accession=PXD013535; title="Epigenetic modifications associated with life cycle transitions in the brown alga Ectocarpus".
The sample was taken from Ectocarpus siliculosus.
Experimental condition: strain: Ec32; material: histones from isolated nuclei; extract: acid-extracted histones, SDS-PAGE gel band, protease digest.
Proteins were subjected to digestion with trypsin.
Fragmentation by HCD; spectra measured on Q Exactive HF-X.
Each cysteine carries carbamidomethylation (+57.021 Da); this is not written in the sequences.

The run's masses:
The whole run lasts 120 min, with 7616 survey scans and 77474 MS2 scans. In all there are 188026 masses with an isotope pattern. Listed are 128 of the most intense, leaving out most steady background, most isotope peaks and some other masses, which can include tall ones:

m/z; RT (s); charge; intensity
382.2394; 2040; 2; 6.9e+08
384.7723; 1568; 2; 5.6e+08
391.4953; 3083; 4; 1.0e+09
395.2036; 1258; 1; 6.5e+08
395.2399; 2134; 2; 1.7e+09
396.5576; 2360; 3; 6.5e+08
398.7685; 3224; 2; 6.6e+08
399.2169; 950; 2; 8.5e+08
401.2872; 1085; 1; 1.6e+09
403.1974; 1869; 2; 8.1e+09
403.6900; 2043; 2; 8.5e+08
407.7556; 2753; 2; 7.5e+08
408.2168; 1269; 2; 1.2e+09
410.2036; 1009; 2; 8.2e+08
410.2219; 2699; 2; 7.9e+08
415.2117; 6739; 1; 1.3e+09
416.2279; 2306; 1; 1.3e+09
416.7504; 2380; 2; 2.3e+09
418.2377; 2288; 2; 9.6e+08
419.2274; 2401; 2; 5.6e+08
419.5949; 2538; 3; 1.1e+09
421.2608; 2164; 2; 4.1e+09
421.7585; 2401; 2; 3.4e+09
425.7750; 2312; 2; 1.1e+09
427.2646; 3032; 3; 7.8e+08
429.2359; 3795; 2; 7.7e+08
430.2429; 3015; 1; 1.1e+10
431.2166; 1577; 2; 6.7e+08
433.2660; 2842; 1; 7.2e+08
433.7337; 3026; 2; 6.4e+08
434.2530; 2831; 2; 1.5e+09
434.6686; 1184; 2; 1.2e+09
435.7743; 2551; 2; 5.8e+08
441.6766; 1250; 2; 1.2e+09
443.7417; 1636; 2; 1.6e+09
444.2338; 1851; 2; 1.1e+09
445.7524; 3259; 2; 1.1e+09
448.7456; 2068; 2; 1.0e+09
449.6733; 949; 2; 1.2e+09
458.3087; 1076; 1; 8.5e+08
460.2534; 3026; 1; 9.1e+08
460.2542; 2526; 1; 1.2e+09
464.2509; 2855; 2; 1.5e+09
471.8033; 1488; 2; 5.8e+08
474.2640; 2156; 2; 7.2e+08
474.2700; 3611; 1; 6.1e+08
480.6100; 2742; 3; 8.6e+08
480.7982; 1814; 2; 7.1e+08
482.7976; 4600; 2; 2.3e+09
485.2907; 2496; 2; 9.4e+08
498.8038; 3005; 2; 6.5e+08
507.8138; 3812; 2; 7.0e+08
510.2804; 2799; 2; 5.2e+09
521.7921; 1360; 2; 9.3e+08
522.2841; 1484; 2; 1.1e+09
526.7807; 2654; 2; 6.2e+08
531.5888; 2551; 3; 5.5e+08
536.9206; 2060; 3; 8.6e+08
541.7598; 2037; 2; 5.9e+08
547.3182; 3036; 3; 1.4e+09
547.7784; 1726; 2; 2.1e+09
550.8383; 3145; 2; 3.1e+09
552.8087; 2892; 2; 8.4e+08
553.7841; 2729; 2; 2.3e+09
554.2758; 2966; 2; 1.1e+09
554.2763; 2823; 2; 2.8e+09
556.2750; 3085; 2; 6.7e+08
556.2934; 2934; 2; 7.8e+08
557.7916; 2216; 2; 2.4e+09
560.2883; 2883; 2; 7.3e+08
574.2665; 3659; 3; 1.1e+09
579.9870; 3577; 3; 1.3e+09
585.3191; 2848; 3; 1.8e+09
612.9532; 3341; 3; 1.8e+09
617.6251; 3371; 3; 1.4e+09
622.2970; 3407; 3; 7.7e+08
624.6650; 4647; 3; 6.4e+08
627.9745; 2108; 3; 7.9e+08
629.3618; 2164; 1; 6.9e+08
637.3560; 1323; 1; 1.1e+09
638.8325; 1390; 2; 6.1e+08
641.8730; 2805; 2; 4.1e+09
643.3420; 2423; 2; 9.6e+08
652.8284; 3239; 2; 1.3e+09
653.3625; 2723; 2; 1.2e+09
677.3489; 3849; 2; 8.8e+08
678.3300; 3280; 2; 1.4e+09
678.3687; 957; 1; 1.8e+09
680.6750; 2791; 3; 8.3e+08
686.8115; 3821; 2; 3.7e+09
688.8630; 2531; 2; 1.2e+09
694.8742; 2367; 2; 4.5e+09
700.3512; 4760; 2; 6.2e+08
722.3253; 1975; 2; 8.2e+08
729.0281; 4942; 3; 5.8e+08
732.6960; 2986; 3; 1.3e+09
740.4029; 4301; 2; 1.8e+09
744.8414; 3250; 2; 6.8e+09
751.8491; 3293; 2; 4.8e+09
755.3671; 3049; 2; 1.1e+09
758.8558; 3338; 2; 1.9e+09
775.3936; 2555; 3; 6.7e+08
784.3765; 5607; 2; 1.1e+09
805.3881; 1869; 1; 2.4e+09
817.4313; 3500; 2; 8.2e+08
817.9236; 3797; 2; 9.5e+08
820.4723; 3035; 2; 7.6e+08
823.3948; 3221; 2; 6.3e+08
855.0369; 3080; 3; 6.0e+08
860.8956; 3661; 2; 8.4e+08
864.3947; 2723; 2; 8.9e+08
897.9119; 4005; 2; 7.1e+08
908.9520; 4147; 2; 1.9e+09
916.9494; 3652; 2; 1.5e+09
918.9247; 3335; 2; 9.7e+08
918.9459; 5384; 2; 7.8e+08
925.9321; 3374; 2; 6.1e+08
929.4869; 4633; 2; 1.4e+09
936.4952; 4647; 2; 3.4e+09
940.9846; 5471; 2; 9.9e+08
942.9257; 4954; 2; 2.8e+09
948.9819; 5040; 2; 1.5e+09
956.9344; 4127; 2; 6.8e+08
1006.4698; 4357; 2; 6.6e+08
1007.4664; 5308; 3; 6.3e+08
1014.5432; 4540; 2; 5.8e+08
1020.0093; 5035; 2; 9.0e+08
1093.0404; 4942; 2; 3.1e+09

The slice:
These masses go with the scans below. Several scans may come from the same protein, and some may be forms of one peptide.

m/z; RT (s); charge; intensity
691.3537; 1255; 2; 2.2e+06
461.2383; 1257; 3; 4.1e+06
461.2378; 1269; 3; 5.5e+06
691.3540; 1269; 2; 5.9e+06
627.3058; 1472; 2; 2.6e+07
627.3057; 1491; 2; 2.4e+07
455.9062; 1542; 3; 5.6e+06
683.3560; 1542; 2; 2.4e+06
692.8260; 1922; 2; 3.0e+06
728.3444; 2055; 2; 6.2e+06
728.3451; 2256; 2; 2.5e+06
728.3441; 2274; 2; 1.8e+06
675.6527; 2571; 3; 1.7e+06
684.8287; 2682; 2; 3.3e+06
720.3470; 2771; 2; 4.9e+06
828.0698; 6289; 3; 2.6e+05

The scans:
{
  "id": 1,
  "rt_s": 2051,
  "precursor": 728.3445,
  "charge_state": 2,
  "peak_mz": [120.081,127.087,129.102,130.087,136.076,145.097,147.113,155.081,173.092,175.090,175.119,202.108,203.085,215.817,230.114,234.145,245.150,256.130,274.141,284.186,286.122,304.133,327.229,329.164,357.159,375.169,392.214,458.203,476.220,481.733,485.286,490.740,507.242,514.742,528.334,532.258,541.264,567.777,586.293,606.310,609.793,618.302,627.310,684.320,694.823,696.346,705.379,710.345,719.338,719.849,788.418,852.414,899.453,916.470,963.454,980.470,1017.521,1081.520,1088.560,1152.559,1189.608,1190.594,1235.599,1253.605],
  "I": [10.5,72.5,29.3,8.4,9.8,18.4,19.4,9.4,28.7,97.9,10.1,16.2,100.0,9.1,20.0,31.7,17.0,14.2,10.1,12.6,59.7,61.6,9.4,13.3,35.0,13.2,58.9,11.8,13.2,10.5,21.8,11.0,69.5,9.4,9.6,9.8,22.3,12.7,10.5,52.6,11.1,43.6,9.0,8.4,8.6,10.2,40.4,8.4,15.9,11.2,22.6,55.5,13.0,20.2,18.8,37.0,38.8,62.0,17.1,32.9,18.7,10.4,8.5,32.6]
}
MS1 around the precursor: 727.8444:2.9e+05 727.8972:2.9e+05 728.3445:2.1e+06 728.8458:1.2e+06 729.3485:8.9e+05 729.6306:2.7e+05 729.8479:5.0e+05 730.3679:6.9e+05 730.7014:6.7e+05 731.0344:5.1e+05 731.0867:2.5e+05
Leading candidate: AMTATQM[Oxidation]VVDGTSK (99%)
Assigned peaks: y1-H2O at 129.102; y1-NH3 at 130.087; internal TA-CO at 145.097; y1 at 147.113; internal TA-H2O at 155.081; internal TA at 173.092; a2 at 175.090; b2 at 203.085; internal TQ at 230.114; y2 at 234.145; internal TAT-H2O at 256.130; internal TAT at 274.141; b3-H2O at 286.122; b3 at 304.133; b4-H2O at 357.159; b4 at 375.169; y4 at 392.214; b5-H2O at 458.203; b5 at 476.220; y9-H2O²⁺ at 481.733; y9²⁺ at 490.740; y5 at 507.242; y10-H2O²⁺ at 532.258; y10²⁺ at 541.264; y11-H2O²⁺ at 567.777; y6 at 606.310; y12-H2O²⁺ at 618.302; y12²⁺ at 627.310; y13-NH3²⁺ at 684.320; prec-CH4SO²⁺ at 696.346; y7 at 705.379; prec-H2O²⁺ at 719.338; y8-CH4SO at 788.418; y8 at 852.414; y9-CH4SO at 916.470; y9-NH3 at 963.454; y9 at 980.470; y10-CH4SO at 1017.521; y10 at 1081.520; y11-CH4SO at 1088.560; y11 at 1152.559; y12-CH4SO at 1189.608; y12-H2O at 1235.599; y12 at 1253.605

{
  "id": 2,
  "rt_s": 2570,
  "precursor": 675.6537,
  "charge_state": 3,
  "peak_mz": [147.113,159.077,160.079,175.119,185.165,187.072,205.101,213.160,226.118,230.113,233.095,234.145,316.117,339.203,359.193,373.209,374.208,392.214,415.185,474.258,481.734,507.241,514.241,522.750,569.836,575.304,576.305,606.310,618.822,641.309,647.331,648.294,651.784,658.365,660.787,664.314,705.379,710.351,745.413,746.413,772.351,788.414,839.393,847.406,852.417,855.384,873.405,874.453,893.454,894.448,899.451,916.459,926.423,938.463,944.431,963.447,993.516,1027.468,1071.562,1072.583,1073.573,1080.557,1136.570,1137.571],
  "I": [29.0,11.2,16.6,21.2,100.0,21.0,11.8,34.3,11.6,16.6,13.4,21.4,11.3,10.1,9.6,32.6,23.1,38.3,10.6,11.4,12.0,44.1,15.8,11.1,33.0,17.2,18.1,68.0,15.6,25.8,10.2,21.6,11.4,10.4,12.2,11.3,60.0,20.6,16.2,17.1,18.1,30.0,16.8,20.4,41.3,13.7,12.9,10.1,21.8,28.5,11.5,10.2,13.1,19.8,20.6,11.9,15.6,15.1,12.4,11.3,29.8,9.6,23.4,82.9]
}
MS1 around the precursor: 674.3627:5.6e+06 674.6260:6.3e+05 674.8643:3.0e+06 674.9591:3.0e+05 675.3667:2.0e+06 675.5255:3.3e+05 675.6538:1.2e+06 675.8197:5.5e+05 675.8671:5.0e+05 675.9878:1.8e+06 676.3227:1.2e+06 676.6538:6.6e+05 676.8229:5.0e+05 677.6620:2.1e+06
Against scan 1, this peptide measures about 569.26 Da heavier. Shared peaks include scan 1's y1, y2, y4, y5, y6, y7 and y8. Shifted by that mass: scan 1's b2 to 772.351 (b7 here), b4 to 944.431 (b9 here).
Leading candidate: MTTVHAMTATQM[Oxidation]VVDGTSK (99%)
Assigned peaks: y1 at 147.113; a2 at 205.101; b2 at 233.095; y2 at 234.145; y4-H2O at 374.208; y4 at 392.214; y9-H2O²⁺ at 481.734; y5 at 507.241; b10-H2O²⁺ at 514.241; y6 at 606.310; b6 at 641.309; b12-H2O²⁺ at 651.784; b12²⁺ at 660.787; y7 at 705.379; b7 at 772.351; y8-CH4SO at 788.414; y8 at 852.417; b8-H2O at 855.384; b9-H2O at 926.423; b9 at 944.431; y9-NH3 at 963.447; b10-H2O at 1027.468

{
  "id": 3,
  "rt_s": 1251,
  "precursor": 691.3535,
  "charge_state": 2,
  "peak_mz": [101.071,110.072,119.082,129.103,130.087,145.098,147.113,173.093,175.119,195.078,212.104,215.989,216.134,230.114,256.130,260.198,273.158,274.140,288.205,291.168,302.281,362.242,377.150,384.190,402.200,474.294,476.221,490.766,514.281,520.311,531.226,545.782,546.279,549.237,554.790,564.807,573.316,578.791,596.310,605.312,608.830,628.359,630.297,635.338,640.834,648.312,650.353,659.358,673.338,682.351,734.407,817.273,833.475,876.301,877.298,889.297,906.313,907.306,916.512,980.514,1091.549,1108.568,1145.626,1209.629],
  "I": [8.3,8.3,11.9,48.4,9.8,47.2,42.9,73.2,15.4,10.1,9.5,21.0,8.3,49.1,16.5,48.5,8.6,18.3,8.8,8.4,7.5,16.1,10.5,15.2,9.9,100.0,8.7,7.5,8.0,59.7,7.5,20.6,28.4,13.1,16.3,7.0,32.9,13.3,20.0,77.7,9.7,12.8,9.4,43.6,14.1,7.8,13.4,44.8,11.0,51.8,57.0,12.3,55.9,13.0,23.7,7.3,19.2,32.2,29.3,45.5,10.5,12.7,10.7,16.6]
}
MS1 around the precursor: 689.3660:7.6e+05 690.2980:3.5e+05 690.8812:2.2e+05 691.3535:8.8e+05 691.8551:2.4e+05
Leading candidate: TATQM[Oxidation]VVDGTSKK (99%)
Assigned peaks: Q immonium at 101.071; y1-H2O at 129.103; y1-NH3 at 130.087; a2 at 145.098; y1 at 147.113; b2 at 173.093; internal TQ-H2O at 212.104; internal SK at 216.134; internal TQ at 230.114; b3-H2O at 256.130; b3 at 274.140; y3 at 362.242; internal TQM[Oxidation] at 377.150; b4-H2O at 384.190; b4 at 402.200; internal TQM[Oxidation]V at 476.221; y9²⁺ at 490.766; y5 at 520.311; b5-H2O at 531.226; y10-H2O²⁺ at 545.782; y10-NH3²⁺ at 546.279; b5 at 549.237; y10²⁺ at 554.790; y11-CH4SO²⁺ at 573.316; y11-H2O²⁺ at 596.310; y11²⁺ at 605.312; y12-CH4SO²⁺ at 608.830; b6-H2O at 630.297; y6 at 635.338; y12²⁺ at 640.834; b6 at 648.312; prec-CH4SO²⁺ at 659.358; prec-H2O²⁺ at 682.351; y7 at 734.407; y8 at 833.475; y9-CH4SO at 916.512; y9 at 980.514; y10-NH3 at 1091.549; y10 at 1108.568; y11-CH4SO at 1145.626; y11 at 1209.629

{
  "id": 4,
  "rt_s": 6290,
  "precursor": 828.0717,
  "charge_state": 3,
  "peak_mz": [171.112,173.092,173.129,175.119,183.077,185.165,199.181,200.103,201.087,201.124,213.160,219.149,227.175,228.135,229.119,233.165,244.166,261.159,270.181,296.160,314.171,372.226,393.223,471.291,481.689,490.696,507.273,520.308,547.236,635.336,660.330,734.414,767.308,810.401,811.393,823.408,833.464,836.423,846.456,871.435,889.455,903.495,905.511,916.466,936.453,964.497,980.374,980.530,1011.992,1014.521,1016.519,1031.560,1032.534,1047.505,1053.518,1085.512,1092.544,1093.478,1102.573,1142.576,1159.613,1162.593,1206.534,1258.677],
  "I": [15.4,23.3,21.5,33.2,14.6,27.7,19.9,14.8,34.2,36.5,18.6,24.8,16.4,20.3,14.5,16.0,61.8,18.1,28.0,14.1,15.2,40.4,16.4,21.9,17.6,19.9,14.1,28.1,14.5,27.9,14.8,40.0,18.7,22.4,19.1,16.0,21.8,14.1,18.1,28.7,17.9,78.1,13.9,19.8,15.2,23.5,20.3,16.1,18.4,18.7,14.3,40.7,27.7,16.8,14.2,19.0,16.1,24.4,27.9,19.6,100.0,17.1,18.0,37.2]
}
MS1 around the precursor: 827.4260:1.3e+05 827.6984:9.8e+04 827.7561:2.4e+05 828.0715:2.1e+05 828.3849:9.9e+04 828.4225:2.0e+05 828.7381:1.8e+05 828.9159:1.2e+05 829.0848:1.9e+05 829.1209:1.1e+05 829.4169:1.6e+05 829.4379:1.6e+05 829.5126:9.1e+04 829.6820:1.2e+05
Leading candidate: EALMTTVHAMTATQM[Dioxidation]VVDGTSKK (20%); else EALMTTVHAM[Dioxidation]TATQMVVDGTSKK (10%)
The doubt is over which residue is modified.
Assigned peaks, taking the likeliest candidate: a2 at 173.092; b2-H2O at 183.077; b2 at 201.087; b3-H2O at 296.160; b3 at 314.171; y5 at 520.308; y6 at 635.336; b9-H2O at 936.453; b10 at 1085.512

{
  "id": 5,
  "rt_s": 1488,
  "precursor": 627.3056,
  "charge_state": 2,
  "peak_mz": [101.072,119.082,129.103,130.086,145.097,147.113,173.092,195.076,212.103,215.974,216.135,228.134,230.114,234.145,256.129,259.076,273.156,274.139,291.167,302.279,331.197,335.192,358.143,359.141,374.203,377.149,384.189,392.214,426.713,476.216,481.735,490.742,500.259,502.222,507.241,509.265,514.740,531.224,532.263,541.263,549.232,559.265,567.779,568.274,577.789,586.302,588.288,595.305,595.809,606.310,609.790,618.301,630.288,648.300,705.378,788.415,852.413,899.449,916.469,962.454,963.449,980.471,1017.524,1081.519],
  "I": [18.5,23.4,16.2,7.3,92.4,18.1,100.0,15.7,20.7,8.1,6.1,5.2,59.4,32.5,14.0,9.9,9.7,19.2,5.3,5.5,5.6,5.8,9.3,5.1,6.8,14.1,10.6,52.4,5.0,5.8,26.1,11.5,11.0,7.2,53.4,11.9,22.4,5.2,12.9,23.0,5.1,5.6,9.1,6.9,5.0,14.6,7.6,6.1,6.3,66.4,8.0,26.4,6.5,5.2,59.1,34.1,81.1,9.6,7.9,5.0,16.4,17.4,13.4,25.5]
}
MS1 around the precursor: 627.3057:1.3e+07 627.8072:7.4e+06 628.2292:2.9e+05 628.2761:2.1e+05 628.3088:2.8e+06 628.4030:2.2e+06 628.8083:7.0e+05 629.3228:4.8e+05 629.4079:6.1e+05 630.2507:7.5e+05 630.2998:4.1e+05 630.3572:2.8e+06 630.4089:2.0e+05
Against scan 3, the neutral mass is about 128.10 Da lighter. Recurring here: that scan's b2, b3, b5, b6 and y1. Shifted by that mass: that scan's y3 to 234.145 (y2 here), y5 to 392.214 (y4 here), y6 to 507.241 (y5 here), y7 to 606.310 (y6 here), y8 to 705.378 (y7 here).
Leading candidate: TATQM[Oxidation]VVDGTSK (99%)
Assigned peaks: Q immonium at 101.072; y1-H2O at 129.103; y1-NH3 at 130.086; a2 at 145.097; y1 at 147.113; b2 at 173.092; internal TQ-H2O at 212.103; y2-H2O at 216.135; internal TQ at 230.114; y2 at 234.145; b3-H2O at 256.129; b3 at 274.139; y3 at 335.192; internal TQM[Oxidation]-H2O at 359.141; y4-H2O at 374.203; internal TQM[Oxidation] at 377.149; b4-H2O at 384.189; y4 at 392.214; y8²⁺ at 426.713; internal TQM[Oxidation]V at 476.216; y9-H2O²⁺ at 481.735; y9²⁺ at 490.742; y5 at 507.241; y10-CH4SO²⁺ at 509.265; b5-H2O at 531.224; y10-H2O²⁺ at 532.263; y10²⁺ at 541.263; b5 at 549.232; y11-H2O²⁺ at 567.779; y11-NH3²⁺ at 568.274; prec-CH4SO²⁺ at 595.305; prec-CH4SO²⁺ M+1 at 595.809; y6 at 606.310; prec-H2O²⁺ at 618.301; b6-H2O at 630.288; b6 at 648.300; y7 at 705.378; y8-CH4SO at 788.415; y8 at 852.413; y9-CH4SO at 916.469; y9-H2O at 962.454; y9-NH3 at 963.449; y9 at 980.471; y10-CH4SO at 1017.524; y10 at 1081.519

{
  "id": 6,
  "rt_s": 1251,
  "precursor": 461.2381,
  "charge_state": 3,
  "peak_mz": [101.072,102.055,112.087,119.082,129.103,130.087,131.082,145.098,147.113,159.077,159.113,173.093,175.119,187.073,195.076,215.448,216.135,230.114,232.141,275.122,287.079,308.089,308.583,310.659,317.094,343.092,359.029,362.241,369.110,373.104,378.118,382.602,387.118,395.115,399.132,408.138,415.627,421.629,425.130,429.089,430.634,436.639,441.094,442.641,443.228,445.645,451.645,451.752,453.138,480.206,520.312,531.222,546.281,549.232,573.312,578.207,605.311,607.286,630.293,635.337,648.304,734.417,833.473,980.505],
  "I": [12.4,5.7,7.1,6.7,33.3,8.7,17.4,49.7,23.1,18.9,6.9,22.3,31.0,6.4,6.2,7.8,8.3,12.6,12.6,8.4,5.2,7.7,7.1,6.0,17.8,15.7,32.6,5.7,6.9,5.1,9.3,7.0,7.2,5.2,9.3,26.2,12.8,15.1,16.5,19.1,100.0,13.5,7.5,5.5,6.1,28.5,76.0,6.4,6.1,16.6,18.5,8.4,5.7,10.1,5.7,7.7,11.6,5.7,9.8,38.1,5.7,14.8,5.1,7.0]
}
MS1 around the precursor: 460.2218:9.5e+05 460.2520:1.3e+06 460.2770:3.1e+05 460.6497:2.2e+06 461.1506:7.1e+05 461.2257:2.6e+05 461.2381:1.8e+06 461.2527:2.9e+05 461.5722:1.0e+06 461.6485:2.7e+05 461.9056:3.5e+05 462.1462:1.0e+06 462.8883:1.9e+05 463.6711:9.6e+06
Same neutral mass as scan 3, at another charge and at about the same time. Recurring here: scan 3's b6, y1, y3, y5, y6, y8, y9 and y11²⁺.
Leading candidate: TATQM[Oxidation]VVDGTSKK (99%)
Assigned peaks: Q immonium at 101.072; y1-H2O at 129.103; y1-NH3 at 130.087; a2 at 145.098; y1 at 147.113; b2 at 173.093; y3 at 362.241; y5 at 520.312; b5-H2O at 531.222; y10-NH3²⁺ at 546.281; b5 at 549.232; y11-CH4SO²⁺ at 573.312; y11²⁺ at 605.311; b6-H2O at 630.293; y6 at 635.337; b6 at 648.304; y8 at 833.473; y9 at 980.505

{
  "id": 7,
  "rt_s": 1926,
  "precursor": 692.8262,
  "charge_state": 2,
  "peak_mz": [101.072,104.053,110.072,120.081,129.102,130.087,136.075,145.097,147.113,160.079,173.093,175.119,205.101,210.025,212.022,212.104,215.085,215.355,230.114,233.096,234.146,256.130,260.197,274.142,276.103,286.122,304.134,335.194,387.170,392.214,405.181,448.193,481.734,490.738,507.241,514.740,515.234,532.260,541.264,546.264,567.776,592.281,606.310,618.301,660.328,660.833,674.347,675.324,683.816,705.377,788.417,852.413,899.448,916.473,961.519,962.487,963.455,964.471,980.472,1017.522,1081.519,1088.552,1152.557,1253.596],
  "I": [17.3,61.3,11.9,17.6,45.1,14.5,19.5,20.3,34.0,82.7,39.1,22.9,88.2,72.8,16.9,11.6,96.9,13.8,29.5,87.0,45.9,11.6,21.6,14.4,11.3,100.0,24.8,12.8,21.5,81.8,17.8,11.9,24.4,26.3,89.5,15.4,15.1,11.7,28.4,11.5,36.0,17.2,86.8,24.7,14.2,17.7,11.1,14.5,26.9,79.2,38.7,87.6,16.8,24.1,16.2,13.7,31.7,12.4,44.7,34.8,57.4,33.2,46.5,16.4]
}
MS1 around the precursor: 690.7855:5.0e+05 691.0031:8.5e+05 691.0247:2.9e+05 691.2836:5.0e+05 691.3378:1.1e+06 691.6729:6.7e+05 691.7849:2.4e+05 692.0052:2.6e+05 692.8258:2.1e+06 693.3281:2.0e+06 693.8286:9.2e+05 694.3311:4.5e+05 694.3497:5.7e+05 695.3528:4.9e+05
Against scan 1, this peptide measures about 71.04 Da lighter. Shared peaks include that scan's y7, y8, y9, y9²⁺, y10, y10²⁺, y11 and y12. Moved by the same mass: that scan's b3 to 233.096 (b2 here), b4 to 304.134 (b3 here), b5 to 405.181 (b4 here).
Leading candidate: MTATQM[Oxidation]VVDGTSK (99%)
Assigned peaks: Q immonium at 101.072; M immonium at 104.053; y1-H2O at 129.102; y1-NH3 at 130.087; internal TA-CO at 145.097; y1 at 147.113; internal TA at 173.093; a2 at 205.101; internal TQ-H2O at 212.104; b2-H2O at 215.085; internal TQ at 230.114; b2 at 233.096; y2 at 234.146; internal TAT-H2O at 256.130; internal TAT at 274.142; internal QM[Oxidation] at 276.103; b3-H2O at 286.122; b3 at 304.134; y3 at 335.194; b4-H2O at 387.170; y4 at 392.214; b4 at 405.181; y9-H2O²⁺ at 481.734; y9²⁺ at 490.738; y5 at 507.241; b5-H2O at 515.234; y10-H2O²⁺ at 532.260; y10²⁺ at 541.264; y11-H2O²⁺ at 567.776; y6 at 606.310; y12-H2O²⁺ at 618.301; prec-H2O²⁺ at 683.816; y7 at 705.377; y8-CH4SO at 788.417; y8 at 852.413; y9-CH4SO at 916.473; y9-NH3 at 963.455; y9 at 980.472; y10-CH4SO at 1017.522; y10 at 1081.519; y11-CH4SO at 1088.552; y11 at 1152.557; y12 at 1253.596

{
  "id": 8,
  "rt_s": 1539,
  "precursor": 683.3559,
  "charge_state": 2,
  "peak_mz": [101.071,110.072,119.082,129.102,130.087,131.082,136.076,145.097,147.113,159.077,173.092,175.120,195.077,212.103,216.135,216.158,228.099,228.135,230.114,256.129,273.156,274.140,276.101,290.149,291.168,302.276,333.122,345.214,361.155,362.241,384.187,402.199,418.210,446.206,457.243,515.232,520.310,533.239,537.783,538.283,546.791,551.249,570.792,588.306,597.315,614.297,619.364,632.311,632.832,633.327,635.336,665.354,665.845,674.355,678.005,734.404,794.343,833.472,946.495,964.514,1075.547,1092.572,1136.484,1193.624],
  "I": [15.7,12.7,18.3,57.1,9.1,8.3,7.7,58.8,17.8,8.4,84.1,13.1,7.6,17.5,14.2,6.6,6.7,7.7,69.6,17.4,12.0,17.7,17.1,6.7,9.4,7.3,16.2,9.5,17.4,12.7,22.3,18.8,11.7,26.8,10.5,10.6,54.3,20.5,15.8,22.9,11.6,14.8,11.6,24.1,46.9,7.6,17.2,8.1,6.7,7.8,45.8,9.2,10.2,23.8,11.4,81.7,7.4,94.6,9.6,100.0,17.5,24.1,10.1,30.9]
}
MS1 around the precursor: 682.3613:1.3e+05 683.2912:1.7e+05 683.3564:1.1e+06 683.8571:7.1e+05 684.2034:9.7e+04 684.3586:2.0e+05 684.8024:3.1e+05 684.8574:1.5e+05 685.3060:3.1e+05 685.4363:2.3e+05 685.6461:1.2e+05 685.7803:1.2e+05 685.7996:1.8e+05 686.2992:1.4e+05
Relative to scan 3, this peptide measures about 16.00 Da lighter. Shared peaks include that scan's b3, b4, y1, y3, y5, y6, y7 and y8. Shifted by that mass, divided by the ion's charge: scan 3's b5 to 533.239, b6 to 632.311, y9 to 964.514, y10 to 1092.572, y10²⁺ to 546.791.
Leading candidate: TATQMVVDGTSKK (99%)
Assigned peaks: Q immonium at 101.071; y1-H2O at 129.102; y1-NH3 at 130.087; internal GT-CO at 131.082; a2 at 145.097; y1 at 147.113; internal GT at 159.077; b2 at 173.092; internal TQ-H2O at 212.103; internal SK at 216.135; internal TQ at 230.114; b3-H2O at 256.129; b3 at 274.140; y3-NH3 at 345.214; internal TQM at 361.155; y3 at 362.241; b4-H2O at 384.187; b4 at 402.199; b5-H2O at 515.232; y5 at 520.310; b5 at 533.239; y10-H2O²⁺ at 537.783; y10²⁺ at 546.791; y11-H2O²⁺ at 588.306; y11²⁺ at 597.315; b6-H2O at 614.297; b6 at 632.311; y12²⁺ at 632.832; y6 at 635.336; prec-H2O²⁺ at 674.355; y7 at 734.404; y8 at 833.472; y9-H2O at 946.495; y9 at 964.514; y10-NH3 at 1075.547; y10 at 1092.572; y11 at 1193.624

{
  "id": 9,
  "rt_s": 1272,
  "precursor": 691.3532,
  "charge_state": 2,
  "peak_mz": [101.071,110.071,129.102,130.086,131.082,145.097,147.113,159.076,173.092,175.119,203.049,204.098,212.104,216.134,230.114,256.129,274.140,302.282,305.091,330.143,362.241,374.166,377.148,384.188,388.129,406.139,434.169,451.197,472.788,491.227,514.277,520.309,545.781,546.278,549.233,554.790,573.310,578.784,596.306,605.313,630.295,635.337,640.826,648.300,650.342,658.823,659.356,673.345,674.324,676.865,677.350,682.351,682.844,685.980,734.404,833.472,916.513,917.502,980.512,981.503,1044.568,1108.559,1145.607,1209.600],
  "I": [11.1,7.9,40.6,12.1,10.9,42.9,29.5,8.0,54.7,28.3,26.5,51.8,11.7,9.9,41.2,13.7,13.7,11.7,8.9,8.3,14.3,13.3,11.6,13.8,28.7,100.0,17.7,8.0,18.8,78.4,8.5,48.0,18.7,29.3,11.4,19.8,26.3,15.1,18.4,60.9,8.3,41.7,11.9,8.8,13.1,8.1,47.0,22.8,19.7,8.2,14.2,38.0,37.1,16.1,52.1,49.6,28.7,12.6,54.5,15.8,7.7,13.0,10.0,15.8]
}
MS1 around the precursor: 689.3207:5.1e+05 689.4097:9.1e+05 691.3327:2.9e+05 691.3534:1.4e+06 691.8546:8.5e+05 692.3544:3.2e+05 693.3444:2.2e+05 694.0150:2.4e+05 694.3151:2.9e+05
The same precursor as scan 3 and at about the same time. Shared peaks include scan 3's y6, y7, y8, y9, y10, y10²⁺, y11²⁺ and y12²⁺.
Leading candidate: TATQM[Oxidation]VVDGTSKK (99%)
Assigned peaks: Q immonium at 101.071; y1-H2O at 129.102; y1-NH3 at 130.086; internal GT-CO at 131.082; a2 at 145.097; y1 at 147.113; internal GT at 159.076; b2 at 173.092; internal TQ-H2O at 212.104; internal SK at 216.134; internal TQ at 230.114; b3-H2O at 256.129; b3 at 274.140; y3 at 362.241; internal TQM[Oxidation] at 377.148; b4-H2O at 384.188; y5 at 520.309; y10-H2O²⁺ at 545.781; y10-NH3²⁺ at 546.278; b5 at 549.233; y10²⁺ at 554.790; y11-CH4SO²⁺ at 573.310; y11-H2O²⁺ at 596.306; y11²⁺ at 605.313; b6-H2O at 630.295; y6 at 635.337; y12²⁺ at 640.826; b6 at 648.300; prec-CH4SO²⁺ at 659.356; prec-H2O²⁺ at 682.351; prec-NH3²⁺ at 682.844; y7 at 734.404; y8 at 833.472; y9-CH4SO at 916.513; y9 at 980.512; y10-CH4SO at 1044.568; y10 at 1108.559; y11 at 1209.600

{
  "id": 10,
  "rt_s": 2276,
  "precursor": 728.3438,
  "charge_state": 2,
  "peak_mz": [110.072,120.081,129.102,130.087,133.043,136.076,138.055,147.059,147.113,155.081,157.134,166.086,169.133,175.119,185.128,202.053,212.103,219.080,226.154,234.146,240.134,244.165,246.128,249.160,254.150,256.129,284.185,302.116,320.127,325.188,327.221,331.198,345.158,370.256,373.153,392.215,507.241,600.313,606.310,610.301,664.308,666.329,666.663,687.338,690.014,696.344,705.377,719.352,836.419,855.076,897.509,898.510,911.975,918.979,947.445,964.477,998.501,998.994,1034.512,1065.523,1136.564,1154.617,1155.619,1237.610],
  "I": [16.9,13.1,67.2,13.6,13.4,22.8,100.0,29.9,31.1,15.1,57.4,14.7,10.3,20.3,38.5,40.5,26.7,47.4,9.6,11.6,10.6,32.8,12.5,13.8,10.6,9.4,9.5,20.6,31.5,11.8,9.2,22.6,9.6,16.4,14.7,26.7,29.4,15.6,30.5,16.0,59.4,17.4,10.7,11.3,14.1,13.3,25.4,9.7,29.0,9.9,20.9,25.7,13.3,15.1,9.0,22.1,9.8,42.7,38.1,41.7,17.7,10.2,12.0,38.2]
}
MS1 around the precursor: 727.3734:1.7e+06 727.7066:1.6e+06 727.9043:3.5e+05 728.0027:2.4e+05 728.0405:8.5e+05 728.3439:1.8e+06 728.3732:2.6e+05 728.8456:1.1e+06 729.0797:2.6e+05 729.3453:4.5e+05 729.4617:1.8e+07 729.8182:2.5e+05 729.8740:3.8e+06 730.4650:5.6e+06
Same precursor as scan 1, but 4 min later. A modification may sit on another residue here, which would move the fragments between the two sites. The peaks in common include scan 1's y1, y2, y4, y5, y6 and y7.
Leading candidate: AM[Oxidation]TATQMVVDGTSK (99%)
Assigned peaks: y1-H2O at 129.102; y1-NH3 at 130.087; y1 at 147.113; b2-CH4SO at 155.081; b2 at 219.080; y2 at 234.146; b3-CH4SO at 256.129; b3-H2O at 302.116; b3 at 320.127; b4-H2O at 373.153; y4 at 392.215; y5 at 507.241; y6 at 606.310; y12-H2O²⁺ at 610.301; prec-CH4SO²⁺ at 696.344; y7 at 705.377; y8 at 836.419; y9-NH3 at 947.445; y9 at 964.477; y10 at 1065.523; y11 at 1136.564; y12 at 1237.610

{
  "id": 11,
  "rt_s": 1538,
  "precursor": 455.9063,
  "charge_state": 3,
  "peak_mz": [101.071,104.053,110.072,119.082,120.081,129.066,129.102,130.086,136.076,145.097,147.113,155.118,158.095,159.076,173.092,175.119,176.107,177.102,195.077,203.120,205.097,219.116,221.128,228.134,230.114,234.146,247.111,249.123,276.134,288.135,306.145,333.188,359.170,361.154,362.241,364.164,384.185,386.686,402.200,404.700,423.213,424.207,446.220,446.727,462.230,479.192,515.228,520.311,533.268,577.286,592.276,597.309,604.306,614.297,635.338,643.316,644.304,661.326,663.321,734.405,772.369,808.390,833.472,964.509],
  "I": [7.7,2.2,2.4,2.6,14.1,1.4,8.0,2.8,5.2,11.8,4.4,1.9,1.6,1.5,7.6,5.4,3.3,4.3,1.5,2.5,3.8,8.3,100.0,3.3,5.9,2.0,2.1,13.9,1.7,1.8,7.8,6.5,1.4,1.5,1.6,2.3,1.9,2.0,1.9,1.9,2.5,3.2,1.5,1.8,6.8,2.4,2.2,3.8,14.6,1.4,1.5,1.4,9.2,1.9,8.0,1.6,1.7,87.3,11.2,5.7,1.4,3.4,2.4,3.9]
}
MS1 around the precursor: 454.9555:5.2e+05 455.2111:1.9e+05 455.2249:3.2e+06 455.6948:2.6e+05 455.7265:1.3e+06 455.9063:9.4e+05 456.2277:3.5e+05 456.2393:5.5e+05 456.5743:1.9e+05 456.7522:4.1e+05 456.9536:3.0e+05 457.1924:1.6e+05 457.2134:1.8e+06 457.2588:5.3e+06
The same neutral mass as scan 8, in a different charge state and at about the same time. Recurring here: that scan's y1, y3, y5, y6, y7, y8, y9 and y11²⁺.
Leading candidate: TATQMVVDGTSKK (90%)
Assigned peaks: Q immonium at 101.071; M immonium at 104.053; y1-H2O at 129.102; y1-NH3 at 130.086; a2 at 145.097; y1 at 147.113; b2 at 173.092; y3 at 362.241; b4-H2O at 384.185; b4 at 402.200; b5-H2O at 515.228; y5 at 520.311; y11²⁺ at 597.309; b6-H2O at 614.297; y6 at 635.338; y7 at 734.405; y8 at 833.472; y9 at 964.509

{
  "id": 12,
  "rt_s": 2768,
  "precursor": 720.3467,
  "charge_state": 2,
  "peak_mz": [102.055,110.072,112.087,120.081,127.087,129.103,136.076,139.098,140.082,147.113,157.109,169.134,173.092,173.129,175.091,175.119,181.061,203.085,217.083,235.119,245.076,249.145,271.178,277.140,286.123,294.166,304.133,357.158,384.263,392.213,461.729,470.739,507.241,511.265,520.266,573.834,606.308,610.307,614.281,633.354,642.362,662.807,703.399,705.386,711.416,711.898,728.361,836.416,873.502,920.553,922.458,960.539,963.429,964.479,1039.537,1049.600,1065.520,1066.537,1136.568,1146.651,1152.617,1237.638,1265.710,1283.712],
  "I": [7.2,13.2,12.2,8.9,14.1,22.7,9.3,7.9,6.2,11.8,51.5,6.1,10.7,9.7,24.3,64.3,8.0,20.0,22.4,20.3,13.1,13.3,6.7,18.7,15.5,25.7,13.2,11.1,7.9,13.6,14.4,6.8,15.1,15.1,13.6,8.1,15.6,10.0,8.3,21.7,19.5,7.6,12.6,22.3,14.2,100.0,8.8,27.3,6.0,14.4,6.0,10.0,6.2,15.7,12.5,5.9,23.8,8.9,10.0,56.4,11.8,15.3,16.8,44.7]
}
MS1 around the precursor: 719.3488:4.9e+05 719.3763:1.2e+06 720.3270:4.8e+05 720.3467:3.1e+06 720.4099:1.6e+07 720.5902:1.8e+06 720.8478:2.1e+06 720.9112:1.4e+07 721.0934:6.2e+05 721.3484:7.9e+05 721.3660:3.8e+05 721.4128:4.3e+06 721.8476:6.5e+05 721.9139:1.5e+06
Relative to scan 10, the neutral mass is about 15.99 Da lighter. Recurring here: that scan's y4, y5, y6, y7, y8, y9, y10 and y11. Shifted by that mass: scan 10's b2 to 203.085, b3 to 304.133.
Leading candidate: AMTATQMVVDGTSK (99%)
Assigned peaks: y1-H2O at 129.103; y1 at 147.113; a2 at 175.091; b2 at 203.085; b3-H2O at 286.123; b3 at 304.133; b4-H2O at 357.158; y4 at 392.213; y5 at 507.241; y6 at 606.308; y12-H2O²⁺ at 610.307; y7 at 705.386; y8 at 836.416; y9 at 964.479; y10 at 1065.520; y11 at 1136.568

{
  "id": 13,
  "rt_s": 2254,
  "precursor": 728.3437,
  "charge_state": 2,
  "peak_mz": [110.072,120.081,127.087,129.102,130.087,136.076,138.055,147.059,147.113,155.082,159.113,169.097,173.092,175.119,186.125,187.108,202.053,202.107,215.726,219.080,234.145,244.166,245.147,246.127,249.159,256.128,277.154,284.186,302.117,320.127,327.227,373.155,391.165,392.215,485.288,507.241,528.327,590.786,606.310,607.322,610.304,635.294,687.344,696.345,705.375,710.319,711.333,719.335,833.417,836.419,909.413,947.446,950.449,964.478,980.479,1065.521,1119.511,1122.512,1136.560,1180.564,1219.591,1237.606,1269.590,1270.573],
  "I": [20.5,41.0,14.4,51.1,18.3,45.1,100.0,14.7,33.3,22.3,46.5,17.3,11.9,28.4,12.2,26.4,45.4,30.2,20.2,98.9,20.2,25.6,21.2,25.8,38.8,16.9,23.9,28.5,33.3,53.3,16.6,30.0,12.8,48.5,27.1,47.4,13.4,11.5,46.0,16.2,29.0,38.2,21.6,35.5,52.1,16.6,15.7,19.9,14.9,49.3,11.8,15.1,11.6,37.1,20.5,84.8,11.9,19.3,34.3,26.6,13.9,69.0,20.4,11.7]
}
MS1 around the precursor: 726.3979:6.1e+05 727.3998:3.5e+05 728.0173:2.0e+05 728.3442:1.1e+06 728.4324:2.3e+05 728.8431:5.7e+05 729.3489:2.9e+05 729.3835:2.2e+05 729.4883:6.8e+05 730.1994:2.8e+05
Same precursor as scan 10 and at about the same time. Recurring here: scan 10's y5, y6, y7, y8, y9, y10, y11 and y12.
Leading candidate: AM[Oxidation]TATQMVVDGTSK (99%)
Assigned peaks: y1-H2O at 129.102; y1-NH3 at 130.087; y1 at 147.113; b2-CH4SO at 155.082; internal TA at 173.092; b2 at 219.080; y2 at 234.145; b3-CH4SO at 256.128; b3-H2O at 302.117; b3 at 320.127; b4-H2O at 373.155; b4 at 391.165; y4 at 392.215; y5 at 507.241; y6 at 606.310; y12-H2O²⁺ at 610.304; prec-CH4SO²⁺ at 696.345; y7 at 705.375; prec-H2O²⁺ at 719.335; y8 at 836.419; y9-NH3 at 947.446; y9 at 964.478; y10 at 1065.521; y11 at 1136.560; y12-H2O at 1219.591; y12 at 1237.606

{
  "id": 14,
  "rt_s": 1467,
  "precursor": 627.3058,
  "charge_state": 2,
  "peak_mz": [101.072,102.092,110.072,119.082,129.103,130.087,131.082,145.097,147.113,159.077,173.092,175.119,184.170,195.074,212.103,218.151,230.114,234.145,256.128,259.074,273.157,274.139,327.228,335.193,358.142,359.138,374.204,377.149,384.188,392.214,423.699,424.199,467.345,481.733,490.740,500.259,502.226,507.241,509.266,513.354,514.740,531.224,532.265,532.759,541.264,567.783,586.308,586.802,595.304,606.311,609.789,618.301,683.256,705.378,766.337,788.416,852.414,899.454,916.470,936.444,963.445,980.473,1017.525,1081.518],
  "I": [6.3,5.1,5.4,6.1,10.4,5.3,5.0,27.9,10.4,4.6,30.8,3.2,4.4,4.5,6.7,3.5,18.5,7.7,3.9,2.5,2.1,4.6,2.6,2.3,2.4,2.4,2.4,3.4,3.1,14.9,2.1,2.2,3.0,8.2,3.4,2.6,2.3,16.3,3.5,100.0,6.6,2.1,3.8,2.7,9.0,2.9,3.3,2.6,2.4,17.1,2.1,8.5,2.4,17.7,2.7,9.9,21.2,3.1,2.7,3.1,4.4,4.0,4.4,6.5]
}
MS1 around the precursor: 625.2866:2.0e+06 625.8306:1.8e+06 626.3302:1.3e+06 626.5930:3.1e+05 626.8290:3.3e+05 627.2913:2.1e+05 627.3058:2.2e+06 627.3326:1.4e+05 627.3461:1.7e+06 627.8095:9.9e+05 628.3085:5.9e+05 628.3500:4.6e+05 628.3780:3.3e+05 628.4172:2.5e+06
Same precursor as scan 5 and at about the same time. Shared peaks include scan 5's y5, y6, y7, y8, y9, y9²⁺, y10 and y10²⁺.
Leading candidate: TATQM[Oxidation]VVDGTSK (99%)
Assigned peaks: Q immonium at 101.072; y1-H2O at 129.103; y1-NH3 at 130.087; internal GT-CO at 131.082; a2 at 145.097; y1 at 147.113; internal GT at 159.077; b2 at 173.092; internal TQ-H2O at 212.103; internal TQ at 230.114; y2 at 234.145; b3-H2O at 256.128; b3 at 274.139; y3 at 335.193; internal TQM[Oxidation]-H2O at 359.138; y4-H2O at 374.204; internal TQM[Oxidation] at 377.149; b4-H2O at 384.188; y4 at 392.214; y9-H2O²⁺ at 481.733; y9²⁺ at 490.740; y5 at 507.241; y10-CH4SO²⁺ at 509.266; b5-H2O at 531.224; y10²⁺ at 541.264; prec-CH4SO²⁺ at 595.304; y6 at 606.311; prec-H2O²⁺ at 618.301; y7 at 705.378; y8-CH4SO at 788.416; y8 at 852.414; y9-CH4SO at 916.470; y9-NH3 at 963.445; y9 at 980.473; y10-CH4SO at 1017.525; y10 at 1081.518

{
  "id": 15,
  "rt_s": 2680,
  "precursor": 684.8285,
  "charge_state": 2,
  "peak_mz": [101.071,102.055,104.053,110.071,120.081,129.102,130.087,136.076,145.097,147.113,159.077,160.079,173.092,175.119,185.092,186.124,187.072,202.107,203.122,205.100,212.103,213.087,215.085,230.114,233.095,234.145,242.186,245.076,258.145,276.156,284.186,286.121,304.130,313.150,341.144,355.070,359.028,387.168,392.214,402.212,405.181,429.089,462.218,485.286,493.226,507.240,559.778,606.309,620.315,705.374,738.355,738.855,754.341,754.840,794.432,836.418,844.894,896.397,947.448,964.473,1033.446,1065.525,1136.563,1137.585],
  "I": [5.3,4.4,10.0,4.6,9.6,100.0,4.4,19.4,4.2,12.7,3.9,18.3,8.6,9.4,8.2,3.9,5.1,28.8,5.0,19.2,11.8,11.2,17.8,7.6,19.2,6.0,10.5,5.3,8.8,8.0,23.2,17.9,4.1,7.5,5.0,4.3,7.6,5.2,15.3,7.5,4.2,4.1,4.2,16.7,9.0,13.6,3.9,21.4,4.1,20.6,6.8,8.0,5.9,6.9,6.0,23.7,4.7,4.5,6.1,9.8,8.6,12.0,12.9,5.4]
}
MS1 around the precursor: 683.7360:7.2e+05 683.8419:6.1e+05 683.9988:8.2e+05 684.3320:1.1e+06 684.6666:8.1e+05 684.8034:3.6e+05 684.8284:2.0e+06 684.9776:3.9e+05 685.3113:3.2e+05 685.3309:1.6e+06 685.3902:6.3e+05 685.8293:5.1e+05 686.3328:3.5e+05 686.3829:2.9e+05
Compared with scan 7, this peptide measures about 16.00 Da lighter. The peaks in common include scan 7's b3, b4, y1, y2, y4, y5, y6 and y7. Moved by the same mass: that scan's y8 to 836.418, y9 to 964.473, y10 to 1065.525, y11 to 1136.563.
Leading candidate: MTATQMVVDGTSK (99%)
Assigned peaks: Q immonium at 101.071; M immonium at 104.053; y1-H2O at 129.102; y1-NH3 at 130.087; y1 at 147.113; a2 at 205.100; b2-H2O at 215.085; b2 at 233.095; y2 at 234.145; b3-H2O at 286.121; b3 at 304.130; b4-H2O at 387.168; y4 at 392.214; b4 at 405.181; y5 at 507.240; y11-H2O²⁺ at 559.778; y6 at 606.309; y7 at 705.374; y8 at 836.418; y9-NH3 at 947.448; y9 at 964.473; y10 at 1065.525; y11 at 1136.563

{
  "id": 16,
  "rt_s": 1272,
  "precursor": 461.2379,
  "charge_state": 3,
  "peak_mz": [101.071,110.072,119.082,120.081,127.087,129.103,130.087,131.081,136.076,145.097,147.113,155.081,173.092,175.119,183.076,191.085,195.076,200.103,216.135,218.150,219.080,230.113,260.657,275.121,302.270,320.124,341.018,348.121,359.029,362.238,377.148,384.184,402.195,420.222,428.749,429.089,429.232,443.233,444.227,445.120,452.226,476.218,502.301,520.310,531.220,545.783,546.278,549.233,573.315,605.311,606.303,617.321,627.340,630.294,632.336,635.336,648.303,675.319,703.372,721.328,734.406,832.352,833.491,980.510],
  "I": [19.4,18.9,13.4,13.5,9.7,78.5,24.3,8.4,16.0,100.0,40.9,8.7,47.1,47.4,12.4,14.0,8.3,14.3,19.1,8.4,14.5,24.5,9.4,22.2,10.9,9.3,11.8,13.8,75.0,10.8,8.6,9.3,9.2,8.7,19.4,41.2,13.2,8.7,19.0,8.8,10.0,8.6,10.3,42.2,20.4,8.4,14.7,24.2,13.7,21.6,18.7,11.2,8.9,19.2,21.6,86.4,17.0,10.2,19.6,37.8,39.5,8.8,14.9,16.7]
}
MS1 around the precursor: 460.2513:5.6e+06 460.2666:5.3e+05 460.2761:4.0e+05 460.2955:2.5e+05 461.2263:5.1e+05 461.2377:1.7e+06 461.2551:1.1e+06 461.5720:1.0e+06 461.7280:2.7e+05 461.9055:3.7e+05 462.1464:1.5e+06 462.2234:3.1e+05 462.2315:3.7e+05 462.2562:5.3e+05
Same neutral mass as scan 9, at another charge and at about the same time. Recurring here: scan 9's b6, y1, y3, y5, y6, y7, y9 and y11²⁺.
Leading candidate: TATQM[Oxidation]VVDGTSKK (99%)
Assigned peaks: Q immonium at 101.071; y1-H2O at 129.103; y1-NH3 at 130.087; a2 at 145.097; y1 at 147.113; b2-H2O at 155.081; b2 at 173.092; internal SK at 216.135; internal TQ at 230.113; y5²⁺ at 260.657; y3 at 362.238; internal TQM[Oxidation] at 377.148; b4-H2O at 384.184; b4 at 402.195; internal TQM[Oxidation]V at 476.218; y5-H2O at 502.301; y5 at 520.310; b5-H2O at 531.220; y10-H2O²⁺ at 545.783; y10-NH3²⁺ at 546.278; b5 at 549.233; y11-CH4SO²⁺ at 573.315; y11²⁺ at 605.311; y6-H2O at 617.321; b6-H2O at 630.294; y6 at 635.336; b6 at 648.303; y7 at 734.406; y9 at 980.510

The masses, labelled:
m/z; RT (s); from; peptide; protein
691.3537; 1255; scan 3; TATQM[Oxidation]VVDGTSKK; GAP
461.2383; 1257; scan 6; TATQM[Oxidation]VVDGTSKK; GAP
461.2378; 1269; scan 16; TATQM[Oxidation]VVDGTSKK; GAP
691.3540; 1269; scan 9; TATQM[Oxidation]VVDGTSKK; GAP
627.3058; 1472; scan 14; TATQM[Oxidation]VVDGTSK; GAP
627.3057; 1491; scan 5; TATQM[Oxidation]VVDGTSK; GAP
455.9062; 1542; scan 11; TATQMVVDGTSKK; GAP
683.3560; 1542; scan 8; TATQMVVDGTSKK; GAP
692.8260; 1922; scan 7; MTATQM[Oxidation]VVDGTSK; GAP
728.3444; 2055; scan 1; AMTATQM[Oxidation]VVDGTSK; GAP
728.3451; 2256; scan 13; AM[Oxidation]TATQMVVDGTSK; GAP
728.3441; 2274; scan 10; AM[Oxidation]TATQMVVDGTSK; GAP
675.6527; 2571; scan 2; MTTVHAMTATQM[Oxidation]VVDGTSK; GAP
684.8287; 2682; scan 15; MTATQMVVDGTSK; GAP
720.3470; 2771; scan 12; AMTATQMVVDGTSK; GAP
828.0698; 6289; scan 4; EALMTTVHAMTATQM[Dioxidation]VVDGTSKK (only a guess); GAP, if the peptide is right

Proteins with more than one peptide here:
- Scans 1, 2, 3, 5, 6, 7, 8, 9, 10, 11, 12, 13, 14, 15 and 16: 5 peptides of Glyceraldehyde-3-phosphate dehydrogenase (GAP, D7FSU9). These scans cover residues 217-236 of its 385 residues. Scan 4 may belong here too.